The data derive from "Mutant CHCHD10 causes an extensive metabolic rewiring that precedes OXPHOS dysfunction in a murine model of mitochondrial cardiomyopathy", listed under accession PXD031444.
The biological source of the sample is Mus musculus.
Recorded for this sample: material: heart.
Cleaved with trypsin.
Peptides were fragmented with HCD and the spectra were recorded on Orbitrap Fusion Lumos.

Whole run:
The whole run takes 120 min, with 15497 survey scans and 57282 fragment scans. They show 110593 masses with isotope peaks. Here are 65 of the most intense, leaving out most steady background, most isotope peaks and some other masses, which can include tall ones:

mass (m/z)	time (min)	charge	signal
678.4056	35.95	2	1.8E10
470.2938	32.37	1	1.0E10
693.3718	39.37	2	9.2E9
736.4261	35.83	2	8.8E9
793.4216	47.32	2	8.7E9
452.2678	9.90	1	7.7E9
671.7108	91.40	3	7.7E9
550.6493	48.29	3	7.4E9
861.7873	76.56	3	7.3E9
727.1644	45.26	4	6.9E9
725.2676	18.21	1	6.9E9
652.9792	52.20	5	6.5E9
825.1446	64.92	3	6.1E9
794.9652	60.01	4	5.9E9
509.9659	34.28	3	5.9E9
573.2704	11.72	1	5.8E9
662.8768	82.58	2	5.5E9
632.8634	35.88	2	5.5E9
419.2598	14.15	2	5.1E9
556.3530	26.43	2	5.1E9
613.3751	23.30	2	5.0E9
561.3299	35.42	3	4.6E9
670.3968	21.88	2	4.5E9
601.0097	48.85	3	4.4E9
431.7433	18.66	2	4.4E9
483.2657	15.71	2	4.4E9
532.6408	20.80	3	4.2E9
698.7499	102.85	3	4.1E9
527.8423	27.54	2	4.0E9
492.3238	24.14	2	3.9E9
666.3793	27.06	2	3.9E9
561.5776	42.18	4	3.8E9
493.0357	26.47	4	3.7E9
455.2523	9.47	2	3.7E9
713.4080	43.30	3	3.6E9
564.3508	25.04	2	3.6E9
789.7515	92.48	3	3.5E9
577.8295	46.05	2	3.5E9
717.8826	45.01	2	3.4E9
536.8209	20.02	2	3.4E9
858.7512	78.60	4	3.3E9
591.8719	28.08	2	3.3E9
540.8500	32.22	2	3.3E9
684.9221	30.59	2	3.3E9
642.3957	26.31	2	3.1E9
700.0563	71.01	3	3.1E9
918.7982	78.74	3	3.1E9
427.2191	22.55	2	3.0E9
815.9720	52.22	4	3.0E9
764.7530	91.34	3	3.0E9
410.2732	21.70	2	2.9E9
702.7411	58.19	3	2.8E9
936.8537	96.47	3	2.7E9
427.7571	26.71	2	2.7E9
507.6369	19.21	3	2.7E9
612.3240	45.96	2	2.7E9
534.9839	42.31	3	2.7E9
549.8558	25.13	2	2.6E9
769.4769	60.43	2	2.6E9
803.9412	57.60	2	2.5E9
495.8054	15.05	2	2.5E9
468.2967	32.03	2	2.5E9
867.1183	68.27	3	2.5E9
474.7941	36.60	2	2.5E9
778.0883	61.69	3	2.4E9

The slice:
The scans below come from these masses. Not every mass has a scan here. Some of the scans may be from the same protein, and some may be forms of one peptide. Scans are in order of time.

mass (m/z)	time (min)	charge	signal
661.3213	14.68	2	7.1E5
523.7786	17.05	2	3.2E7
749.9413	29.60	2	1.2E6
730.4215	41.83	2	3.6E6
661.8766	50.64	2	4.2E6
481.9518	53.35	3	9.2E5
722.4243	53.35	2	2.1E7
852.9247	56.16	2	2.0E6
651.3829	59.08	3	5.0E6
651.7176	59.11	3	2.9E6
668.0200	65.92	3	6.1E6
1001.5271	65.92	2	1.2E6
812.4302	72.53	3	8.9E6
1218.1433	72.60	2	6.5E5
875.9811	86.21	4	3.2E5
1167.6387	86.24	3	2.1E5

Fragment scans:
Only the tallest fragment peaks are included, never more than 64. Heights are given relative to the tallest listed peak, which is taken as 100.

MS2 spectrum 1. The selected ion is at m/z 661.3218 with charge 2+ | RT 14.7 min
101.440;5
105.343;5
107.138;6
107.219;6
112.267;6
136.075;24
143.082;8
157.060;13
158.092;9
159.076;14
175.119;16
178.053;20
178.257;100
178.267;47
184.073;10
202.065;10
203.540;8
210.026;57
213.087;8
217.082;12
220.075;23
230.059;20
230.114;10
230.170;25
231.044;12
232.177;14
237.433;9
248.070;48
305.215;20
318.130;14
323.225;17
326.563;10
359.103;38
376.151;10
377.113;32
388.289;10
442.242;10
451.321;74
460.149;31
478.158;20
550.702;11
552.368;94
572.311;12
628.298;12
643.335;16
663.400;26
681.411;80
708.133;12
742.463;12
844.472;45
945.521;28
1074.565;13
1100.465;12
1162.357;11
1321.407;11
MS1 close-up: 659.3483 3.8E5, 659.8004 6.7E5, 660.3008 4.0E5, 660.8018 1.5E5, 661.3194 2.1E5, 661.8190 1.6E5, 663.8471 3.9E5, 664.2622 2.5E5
Rank 1: C(cam)SETYETK(tmtpro)
Match confidence: very likely
Protein: SUN domain-containing protein 2 (Sun2, Q8BJS4) (or a close relative)
Labelled peaks: 451.321 = y1, 552.368 = y2, 681.411 = y3, 844.472 = y4, 945.521 = y5, 1074.565 = y6, 248.070 = b2, 377.113 = b3, 478.158 = b4, 663.400 = y3-H2O, 230.059 = b2-H2O, 359.103 = b3-H2O, 460.149 = b4-H2O, 220.075 = a2, 217.082 = int. SE, 318.130 = int. SET, 136.075 = immonium Y, 305.215 = cleaved tag

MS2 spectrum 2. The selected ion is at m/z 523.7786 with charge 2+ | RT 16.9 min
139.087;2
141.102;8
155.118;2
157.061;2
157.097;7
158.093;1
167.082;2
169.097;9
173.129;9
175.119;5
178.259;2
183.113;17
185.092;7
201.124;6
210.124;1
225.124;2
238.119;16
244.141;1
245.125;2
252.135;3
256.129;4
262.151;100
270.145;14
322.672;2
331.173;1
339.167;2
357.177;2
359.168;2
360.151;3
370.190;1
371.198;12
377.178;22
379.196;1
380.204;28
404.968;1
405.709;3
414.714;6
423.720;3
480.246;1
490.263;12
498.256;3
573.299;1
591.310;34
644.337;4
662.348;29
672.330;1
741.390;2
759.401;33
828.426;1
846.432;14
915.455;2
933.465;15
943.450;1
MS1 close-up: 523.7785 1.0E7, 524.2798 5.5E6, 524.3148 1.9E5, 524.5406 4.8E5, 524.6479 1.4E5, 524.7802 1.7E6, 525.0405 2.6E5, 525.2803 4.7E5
Rank 1: (ac)-NTVLDSSLR
Match confidence: long shot
Protein: Uncharacterized protein (Gm19654, Q8BQ58), if the peptide is right
Labelled peaks: 175.119 = y1, 157.061 = b1, 357.177 = b3, 672.330 = b6, 158.093 = y1-NH3, 339.167 = b3-H2O

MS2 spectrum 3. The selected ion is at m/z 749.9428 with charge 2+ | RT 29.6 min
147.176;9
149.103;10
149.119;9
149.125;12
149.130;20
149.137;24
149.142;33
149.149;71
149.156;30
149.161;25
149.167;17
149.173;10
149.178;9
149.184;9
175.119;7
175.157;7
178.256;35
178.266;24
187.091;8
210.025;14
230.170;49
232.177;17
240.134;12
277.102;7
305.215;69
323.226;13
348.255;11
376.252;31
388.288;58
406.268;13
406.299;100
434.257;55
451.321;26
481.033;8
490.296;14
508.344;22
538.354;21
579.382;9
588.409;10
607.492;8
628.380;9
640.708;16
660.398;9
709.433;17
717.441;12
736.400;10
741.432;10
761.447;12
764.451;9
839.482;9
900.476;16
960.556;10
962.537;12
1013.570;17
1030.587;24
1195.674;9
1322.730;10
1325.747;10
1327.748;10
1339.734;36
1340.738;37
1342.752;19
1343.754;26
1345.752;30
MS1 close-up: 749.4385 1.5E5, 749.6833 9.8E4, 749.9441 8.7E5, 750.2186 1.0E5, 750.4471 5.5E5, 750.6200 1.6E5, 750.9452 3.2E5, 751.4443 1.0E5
Rank 1: (tmtpro)-ANGLTAESK(tmtpro)
Match confidence: likely
Protein: SUN domain-containing protein 2 (Sun2, Q8BJS4), if the peptide is right
Labelled peaks: 451.321 = y1, 538.354 = y2, 839.482 = y5, 376.252 = b1, 490.296 = b2, 660.398 = b4, 761.447 = b5, 348.255 = a1, 741.432 = p-NH3^2, 305.215 = cleaved tag

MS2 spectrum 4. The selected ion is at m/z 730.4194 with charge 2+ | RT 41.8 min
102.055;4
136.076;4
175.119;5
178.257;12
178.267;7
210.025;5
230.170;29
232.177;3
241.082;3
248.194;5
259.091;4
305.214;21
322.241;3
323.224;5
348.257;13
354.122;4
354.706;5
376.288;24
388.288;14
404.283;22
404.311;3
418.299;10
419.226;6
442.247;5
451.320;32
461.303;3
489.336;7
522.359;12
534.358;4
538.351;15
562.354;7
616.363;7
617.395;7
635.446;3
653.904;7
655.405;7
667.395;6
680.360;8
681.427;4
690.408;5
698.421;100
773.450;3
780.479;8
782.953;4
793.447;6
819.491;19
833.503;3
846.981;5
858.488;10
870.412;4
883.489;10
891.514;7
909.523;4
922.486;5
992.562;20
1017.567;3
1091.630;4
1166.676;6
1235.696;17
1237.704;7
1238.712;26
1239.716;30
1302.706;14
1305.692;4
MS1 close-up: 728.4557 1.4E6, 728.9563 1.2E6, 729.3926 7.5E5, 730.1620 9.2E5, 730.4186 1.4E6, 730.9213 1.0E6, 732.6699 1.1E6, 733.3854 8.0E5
Rank 1: (tmtpro)-VM(ox)ELESK(tmtpro)
Match confidence: near certain
Protein: Platelet-activating factor acetylhydrolase IB subunit beta (Pafah1b1, P63005)
Labelled peaks: 451.320 = y1, 538.351 = y2, 667.395 = y3, 780.479 = y4, 909.523 = y5, 404.283 = b1, 680.360 = b3, 793.447 = b4, 922.486 = b5, 891.514 = y5-H2O, 992.562 = y6-CH4SO, 616.363 = b3-CH4SO, 858.488 = b5-CH4SO, 376.288 = a1, 698.421 = p-CH4SO^2, 102.055 = immonium E, 305.214 = cleaved tag

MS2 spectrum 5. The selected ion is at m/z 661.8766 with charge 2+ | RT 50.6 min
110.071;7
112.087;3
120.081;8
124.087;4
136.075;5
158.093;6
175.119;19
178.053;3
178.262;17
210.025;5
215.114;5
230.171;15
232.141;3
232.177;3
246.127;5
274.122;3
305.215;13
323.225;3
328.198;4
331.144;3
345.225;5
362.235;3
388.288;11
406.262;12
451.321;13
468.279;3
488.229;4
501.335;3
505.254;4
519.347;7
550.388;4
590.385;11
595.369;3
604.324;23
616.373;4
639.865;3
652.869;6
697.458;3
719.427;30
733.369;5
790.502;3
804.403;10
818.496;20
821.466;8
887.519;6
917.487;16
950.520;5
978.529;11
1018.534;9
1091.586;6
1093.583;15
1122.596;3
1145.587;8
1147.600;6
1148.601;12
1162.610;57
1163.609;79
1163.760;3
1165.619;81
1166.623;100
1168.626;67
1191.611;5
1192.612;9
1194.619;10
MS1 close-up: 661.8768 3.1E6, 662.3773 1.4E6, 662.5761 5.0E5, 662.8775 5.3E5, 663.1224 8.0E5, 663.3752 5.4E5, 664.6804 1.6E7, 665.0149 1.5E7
Rank 1: (tmtpro)-TLAEVC(cam)LGR
Match confidence: near certain
Protein: Desmoglein-2 (Dsg2, O55111)
Labelled peaks: 175.119 = y1, 232.141 = y2, 345.225 = y3, 505.254 = y4, 604.324 = y5, 733.369 = y6, 804.403 = y7, 917.487 = y8, 406.262 = b1, 519.347 = b2, 590.385 = b3, 719.427 = b4, 818.496 = b5, 978.529 = b6, 158.093 = y1-NH3, 215.114 = y2-NH3, 328.198 = y3-NH3, 488.229 = y4-NH3, 501.335 = b2-H2O, 790.502 = a5, 652.869 = p-H2O^2, 331.144 = int. C(cam)LG, 112.087 = immonium R-NH3, 305.215 = cleaved tag

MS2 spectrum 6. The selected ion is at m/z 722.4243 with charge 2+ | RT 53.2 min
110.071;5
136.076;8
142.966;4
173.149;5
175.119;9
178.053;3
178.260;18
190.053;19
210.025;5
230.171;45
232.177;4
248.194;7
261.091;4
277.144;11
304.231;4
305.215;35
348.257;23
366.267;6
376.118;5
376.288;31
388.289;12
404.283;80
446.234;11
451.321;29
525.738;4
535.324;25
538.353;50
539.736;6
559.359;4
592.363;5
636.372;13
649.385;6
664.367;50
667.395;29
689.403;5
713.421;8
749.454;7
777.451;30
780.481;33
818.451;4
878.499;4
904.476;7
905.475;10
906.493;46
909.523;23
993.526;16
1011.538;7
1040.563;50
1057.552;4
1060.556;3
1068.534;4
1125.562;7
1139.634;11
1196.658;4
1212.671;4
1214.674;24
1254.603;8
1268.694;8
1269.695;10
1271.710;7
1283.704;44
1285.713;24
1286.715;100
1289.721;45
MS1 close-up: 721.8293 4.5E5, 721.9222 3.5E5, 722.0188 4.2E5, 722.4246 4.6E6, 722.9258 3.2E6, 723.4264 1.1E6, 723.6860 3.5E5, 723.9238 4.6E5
Against scan 4, the neutral mass is about 15.99 Da lighter. The peaks in common include scan 4's b1, y1, y2, y3, y4 and y5. Moved by the same mass: that scan's b3 to 664.367, b4 to 777.451, b5 to 906.493.
Rank 1: (tmtpro)-VMELESK(tmtpro)
Match confidence: near certain
Protein: Platelet-activating factor acetylhydrolase IB subunit beta (Pafah1b1, P63005)
Labelled peaks: 451.321 = y1, 538.353 = y2, 667.395 = y3, 780.481 = y4, 909.523 = y5, 1040.563 = y6, 404.283 = b1, 535.324 = b2, 664.367 = b3, 777.451 = b4, 906.493 = b5, 993.526 = b6, 649.385 = y3-H2O, 376.288 = a1, 636.372 = a3, 749.454 = a4, 878.499 = a5, 713.421 = p-H2O^2, 261.091 = int. ME, 305.215 = cleaved tag

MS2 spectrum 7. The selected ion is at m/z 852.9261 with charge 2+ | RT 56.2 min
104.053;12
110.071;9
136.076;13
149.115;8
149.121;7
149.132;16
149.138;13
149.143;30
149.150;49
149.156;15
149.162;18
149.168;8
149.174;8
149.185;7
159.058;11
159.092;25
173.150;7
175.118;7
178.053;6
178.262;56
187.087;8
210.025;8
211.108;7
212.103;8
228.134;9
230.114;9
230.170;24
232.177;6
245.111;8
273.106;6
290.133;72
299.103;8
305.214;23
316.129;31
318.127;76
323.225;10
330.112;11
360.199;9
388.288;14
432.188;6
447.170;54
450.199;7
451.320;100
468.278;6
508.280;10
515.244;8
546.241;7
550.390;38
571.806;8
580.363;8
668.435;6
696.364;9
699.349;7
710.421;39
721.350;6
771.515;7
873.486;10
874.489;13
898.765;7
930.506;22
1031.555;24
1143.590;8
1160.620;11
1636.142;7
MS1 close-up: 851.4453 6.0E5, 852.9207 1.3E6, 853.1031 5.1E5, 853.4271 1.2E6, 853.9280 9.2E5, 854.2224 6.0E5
Rank 1: MWEVQTGYC(cam)VK(tmtpro)
Match confidence: near certain
Protein: Platelet-activating factor acetylhydrolase IB subunit beta (Pafah1b1, P63005)
Labelled peaks: 451.320 = y1, 550.390 = y2, 710.421 = y3, 873.486 = y4, 930.506 = y5, 1031.555 = y6, 318.127 = b2, 447.170 = b3, 546.241 = b4, 290.133 = a2, 212.103 = int. QT-H2O, 228.134 = int. VQ, 230.114 = int. QT, 316.129 = int. WE, 450.199 = int. QTGY, 104.053 = immonium M, 136.076 = immonium Y, 159.092 = immonium W, 305.214 = cleaved tag

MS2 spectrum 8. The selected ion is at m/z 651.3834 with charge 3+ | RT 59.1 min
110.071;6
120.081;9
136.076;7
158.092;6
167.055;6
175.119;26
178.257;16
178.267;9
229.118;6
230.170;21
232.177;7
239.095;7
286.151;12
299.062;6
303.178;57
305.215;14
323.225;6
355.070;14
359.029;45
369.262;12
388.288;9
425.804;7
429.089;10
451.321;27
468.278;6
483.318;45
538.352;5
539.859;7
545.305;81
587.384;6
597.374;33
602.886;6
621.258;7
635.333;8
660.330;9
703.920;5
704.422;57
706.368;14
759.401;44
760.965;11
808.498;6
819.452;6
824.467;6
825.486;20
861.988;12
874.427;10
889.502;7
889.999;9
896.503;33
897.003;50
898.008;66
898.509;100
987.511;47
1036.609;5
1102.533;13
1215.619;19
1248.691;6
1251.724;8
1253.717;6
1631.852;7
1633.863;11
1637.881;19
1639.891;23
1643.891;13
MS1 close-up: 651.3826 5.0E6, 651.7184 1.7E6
Rank 1: (tmtpro)-K(tmtpro)IDLDVDIEQR
Match confidence: near certain
Protein: Desmoglein-2 (Dsg2, O55111)
Labelled peaks: 175.119 = y1, 303.178 = y2, 545.305 = y4, 660.330 = y5, 759.401 = y6, 874.427 = y7, 987.511 = y8, 1102.533 = y9, 1215.619 = y10, 369.262 = b1^2, 425.804 = b2^2, 483.318 = b3^2, 539.859 = b4^2, 597.374 = b5^2, 704.422 = b7^2, 760.965 = b8^2, 825.486 = b9^2, 158.092 = y1-NH3, 286.151 = y2-NH3, 229.118 = int. ID, 305.215 = cleaved tag

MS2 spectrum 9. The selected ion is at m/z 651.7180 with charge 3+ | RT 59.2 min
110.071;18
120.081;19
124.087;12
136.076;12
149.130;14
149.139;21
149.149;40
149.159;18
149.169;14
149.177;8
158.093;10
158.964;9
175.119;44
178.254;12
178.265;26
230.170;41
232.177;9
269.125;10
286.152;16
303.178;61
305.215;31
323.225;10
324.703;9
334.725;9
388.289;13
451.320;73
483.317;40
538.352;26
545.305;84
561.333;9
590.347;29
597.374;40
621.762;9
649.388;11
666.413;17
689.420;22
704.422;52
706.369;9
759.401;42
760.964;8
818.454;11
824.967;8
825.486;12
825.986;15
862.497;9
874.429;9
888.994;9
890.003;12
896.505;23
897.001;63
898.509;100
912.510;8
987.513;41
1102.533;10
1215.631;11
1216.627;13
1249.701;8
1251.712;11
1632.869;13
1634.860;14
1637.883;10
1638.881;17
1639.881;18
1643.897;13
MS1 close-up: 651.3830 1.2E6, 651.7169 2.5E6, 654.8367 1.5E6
Rank 1: (tmtpro)-K(tmtpro)IDLDVDIEQR selected as M+1
Match confidence: near certain
Protein: Desmoglein-2 (Dsg2, O55111)
Labelled peaks: 175.119 = y1, 303.178 = y2, 545.305 = y4, 759.401 = y6, 874.429 = y7, 987.513 = y8, 1102.533 = y9, 1215.631 = y10, 483.317 = b3^2, 597.374 = b5^2, 704.422 = b7^2, 760.964 = b8^2, 825.486 = b9^2, 158.093 = y1-NH3, 286.152 = y2-NH3, 305.215 = cleaved tag, 825.986 = b9^2 isotope, 1216.627 = y10 isotope

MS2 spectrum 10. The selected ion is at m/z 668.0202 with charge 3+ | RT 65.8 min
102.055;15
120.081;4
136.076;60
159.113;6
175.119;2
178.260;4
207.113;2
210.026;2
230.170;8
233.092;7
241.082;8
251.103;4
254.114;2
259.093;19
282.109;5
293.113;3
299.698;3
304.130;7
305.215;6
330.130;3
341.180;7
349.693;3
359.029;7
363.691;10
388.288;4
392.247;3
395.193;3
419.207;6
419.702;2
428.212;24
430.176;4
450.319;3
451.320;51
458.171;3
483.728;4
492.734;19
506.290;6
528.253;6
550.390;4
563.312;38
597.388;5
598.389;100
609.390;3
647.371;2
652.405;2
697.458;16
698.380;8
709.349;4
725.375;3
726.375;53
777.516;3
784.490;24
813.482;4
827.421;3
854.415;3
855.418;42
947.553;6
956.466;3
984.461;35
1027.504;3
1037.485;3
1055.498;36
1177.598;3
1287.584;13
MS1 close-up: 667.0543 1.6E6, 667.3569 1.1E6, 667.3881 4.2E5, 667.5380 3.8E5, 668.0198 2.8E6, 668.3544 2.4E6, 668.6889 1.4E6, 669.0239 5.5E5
Rank 1: (tmtpro)-SNGYEEAYSVFK(tmtpro)
Match confidence: near certain
Protein: Platelet-activating factor acetylhydrolase IB subunit beta (Pafah1b1, P63005)
Labelled peaks: 451.320 = y1, 598.389 = y2, 299.698 = y2^2, 697.458 = y3, 784.490 = y4, 947.553 = y5, 392.247 = b1, 506.290 = b2, 563.312 = b3, 726.375 = b4, 855.418 = b5, 984.461 = b6, 1055.498 = b7, 709.349 = b4-NH3, 1037.485 = b7-H2O, 1287.584 = b9-H2O, 698.380 = a4, 827.421 = a5, 956.466 = a6, 1027.504 = a7, 233.092 = int. YS-H2O, 241.082 = int. EE-H2O, 251.103 = int. YS, 259.093 = int. EE, 293.113 = int. YE, 330.130 = int. EEA, 102.055 = immonium E, 120.081 = immonium F, 136.076 = immonium Y, 305.215 = cleaved tag

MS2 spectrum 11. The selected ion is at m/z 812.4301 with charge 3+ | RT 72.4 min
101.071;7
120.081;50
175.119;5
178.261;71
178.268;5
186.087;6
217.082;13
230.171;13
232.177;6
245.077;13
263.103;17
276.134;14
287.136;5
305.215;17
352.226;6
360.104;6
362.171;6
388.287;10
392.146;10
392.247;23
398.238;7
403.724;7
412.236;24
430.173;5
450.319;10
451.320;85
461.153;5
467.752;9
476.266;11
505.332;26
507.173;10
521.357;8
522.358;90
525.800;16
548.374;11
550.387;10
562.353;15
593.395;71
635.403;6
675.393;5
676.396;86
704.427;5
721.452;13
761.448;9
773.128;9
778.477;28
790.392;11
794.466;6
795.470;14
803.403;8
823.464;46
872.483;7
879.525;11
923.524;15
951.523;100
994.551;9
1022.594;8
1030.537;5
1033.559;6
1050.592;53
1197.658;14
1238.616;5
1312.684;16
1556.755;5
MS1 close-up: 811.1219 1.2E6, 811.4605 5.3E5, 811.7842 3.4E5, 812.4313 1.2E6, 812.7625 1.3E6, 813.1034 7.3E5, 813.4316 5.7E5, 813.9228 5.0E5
Rank 1: (tmtpro)-SIGNFQVFDEDTGQAAK(tmtpro)
Match confidence: near certain
Protein: Desmoglein-2 (Dsg2, O55111)
Labelled peaks: 451.320 = y1, 522.358 = y2, 593.395 = y3, 721.452 = y4, 778.477 = y5, 879.525 = y6, 994.551 = y7, 1238.616 = y9, 392.247 = b1, 505.332 = b2, 562.353 = b3, 676.396 = b4, 823.464 = b5, 951.523 = b6, 1050.592 = b7, 1197.658 = b8, 1312.684 = b9, 1556.755 = b11, 704.427 = y4-NH3, 761.448 = y5-NH3, 1033.559 = b7-NH3, 795.470 = a5, 923.524 = a6, 1022.594 = a7, 186.087 = int. GQ, 217.082 = int. DT, 245.077 = int. DE, 263.103 = int. FD, 276.134 = int. FQ, 287.136 = int. TGQ, 360.104 = int. DED, 362.171 = int. VFD, 392.146 = int. FDE, 461.153 = int. DEDT, 507.173 = int. FDED, 101.071 = immonium Q, 120.081 = immonium F, 305.215 = cleaved tag

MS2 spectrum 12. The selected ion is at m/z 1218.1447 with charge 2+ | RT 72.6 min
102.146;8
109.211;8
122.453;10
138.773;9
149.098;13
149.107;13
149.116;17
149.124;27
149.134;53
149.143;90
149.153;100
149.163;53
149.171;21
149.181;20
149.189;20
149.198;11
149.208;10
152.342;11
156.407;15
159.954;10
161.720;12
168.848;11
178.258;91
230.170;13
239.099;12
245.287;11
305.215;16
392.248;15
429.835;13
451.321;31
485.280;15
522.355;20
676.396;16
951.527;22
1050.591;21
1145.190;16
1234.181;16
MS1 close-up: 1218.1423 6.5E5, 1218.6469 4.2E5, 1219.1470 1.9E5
Same neutral mass as scan 11, in a different charge state and at about the same time. Shared peaks include scan 11's b1, b4, b6, b7, y1 and y2.
Rank 1: (tmtpro)-SIGNFQVFDEDTGQAAK(tmtpro)
Match confidence: very likely
Protein: Desmoglein-2 (Dsg2, O55111)
Labelled peaks: 451.321 = y1, 522.355 = y2, 392.248 = b1, 676.396 = b4, 951.527 = b6, 1050.591 = b7, 305.215 = cleaved tag

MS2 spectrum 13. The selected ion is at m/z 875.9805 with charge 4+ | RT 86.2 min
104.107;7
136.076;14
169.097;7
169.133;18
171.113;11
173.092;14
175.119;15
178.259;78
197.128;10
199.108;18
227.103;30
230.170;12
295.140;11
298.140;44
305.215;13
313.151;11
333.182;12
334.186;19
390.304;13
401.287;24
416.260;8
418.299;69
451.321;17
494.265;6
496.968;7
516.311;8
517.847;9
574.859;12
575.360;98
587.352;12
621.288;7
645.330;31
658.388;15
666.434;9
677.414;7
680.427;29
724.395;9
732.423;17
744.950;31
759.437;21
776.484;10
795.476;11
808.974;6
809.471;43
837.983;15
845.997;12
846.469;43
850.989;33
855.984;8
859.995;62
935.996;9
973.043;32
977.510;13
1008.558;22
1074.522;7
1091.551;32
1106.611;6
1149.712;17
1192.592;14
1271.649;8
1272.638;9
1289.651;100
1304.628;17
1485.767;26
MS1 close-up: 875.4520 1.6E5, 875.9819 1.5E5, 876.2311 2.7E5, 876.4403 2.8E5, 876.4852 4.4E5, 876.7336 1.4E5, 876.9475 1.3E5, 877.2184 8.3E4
Rank 1: (tmtpro)-IPSK(tmtpro)DPLEETPEAPVPTNMSTAADLLR
Match confidence: near certain
Protein: Tensin-2 (Tns2, Q8CGB6)
Labelled peaks: 175.119 = y1, 401.287 = y3, 516.311 = y4, 587.352 = y5, 658.388 = y6, 759.437 = y7, 846.469 = y8, 977.510 = y9, 1091.551 = y10, 1192.592 = y11, 1289.651 = y12, 645.330 = y12^2, 1485.767 = y14, 418.299 = b1, 517.847 = b4^2, 1149.712 = b5, 575.360 = b5^2, 680.427 = b7^2, 744.950 = b8^2, 809.471 = b9^2, 859.995 = b10^2, 973.043 = b12^2, 1008.558 = b13^2, 1074.522 = y10-NH3, 1271.649 = y12-H2O, 850.989 = b10-H2O^2, 390.304 = a1, 169.097 = int. AP, 169.133 = int. PV-CO, 171.113 = int. TP-CO, 173.092 = int. TA, 197.128 = int. PV, 199.108 = int. TP, 227.103 = int. PE, 295.140 = int. PTN-H2O, 298.140 = int. PEA, 313.151 = int. PTN, 494.265 = int. PEAPV, 732.423 = int. PSK(tmtpro)D, 305.215 = cleaved tag

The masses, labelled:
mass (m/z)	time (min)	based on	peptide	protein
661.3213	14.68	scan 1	C(cam)SETYETK(tmtpro)	Sun2 (or a close relative)
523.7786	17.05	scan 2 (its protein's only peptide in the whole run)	(ac)-NTVLDSSLR (only a guess)	Uncharacterized protein (Q8BQ58), if the peptide is right (rests on one peptide)
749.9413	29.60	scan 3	(tmtpro)-ANGLTAESK(tmtpro) (uncertain)	Sun2, if the peptide is right
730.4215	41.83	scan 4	(tmtpro)-VM(ox)ELESK(tmtpro)	Pafah1b1
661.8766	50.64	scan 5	(tmtpro)-TLAEVC(cam)LGR	Dsg2
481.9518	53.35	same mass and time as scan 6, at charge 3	(tmtpro)-VMELESK(tmtpro)	Pafah1b1
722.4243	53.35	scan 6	(tmtpro)-VMELESK(tmtpro)	Pafah1b1
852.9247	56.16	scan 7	MWEVQTGYC(cam)VK(tmtpro)	Pafah1b1
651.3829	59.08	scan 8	(tmtpro)-K(tmtpro)IDLDVDIEQR	Dsg2
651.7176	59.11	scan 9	(tmtpro)-K(tmtpro)IDLDVDIEQR selected as M+1	Dsg2
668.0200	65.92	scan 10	(tmtpro)-SNGYEEAYSVFK(tmtpro)	Pafah1b1
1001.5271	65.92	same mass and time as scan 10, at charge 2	(tmtpro)-SNGYEEAYSVFK(tmtpro)	Pafah1b1
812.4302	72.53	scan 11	(tmtpro)-SIGNFQVFDEDTGQAAK(tmtpro)	Dsg2
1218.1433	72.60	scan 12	(tmtpro)-SIGNFQVFDEDTGQAAK(tmtpro)	Dsg2
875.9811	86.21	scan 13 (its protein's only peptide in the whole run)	(tmtpro)-IPSK(tmtpro)DPLEETPEAPVPTNMSTAADLLR	Tns2 (rests on one peptide)
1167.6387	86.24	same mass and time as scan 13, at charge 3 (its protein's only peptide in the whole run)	(tmtpro)-IPSK(tmtpro)DPLEETPEAPVPTNMSTAADLLR	Tns2 (rests on one peptide)

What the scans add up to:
- Scans 4, 6, 7 and 10: 3 peptides of Platelet-activating factor acetylhydrolase IB subunit beta (Pafah1b1, P63005). These scans cover residues 21-32, 65-71 and 218-228 of its 410 residues.
- Scans 5, 8, 9, 11 and 12: 3 peptides of Desmoglein-2 (Dsg2, O55111). These scans cover residues 414-430 and 839-858 of its 1122 residues.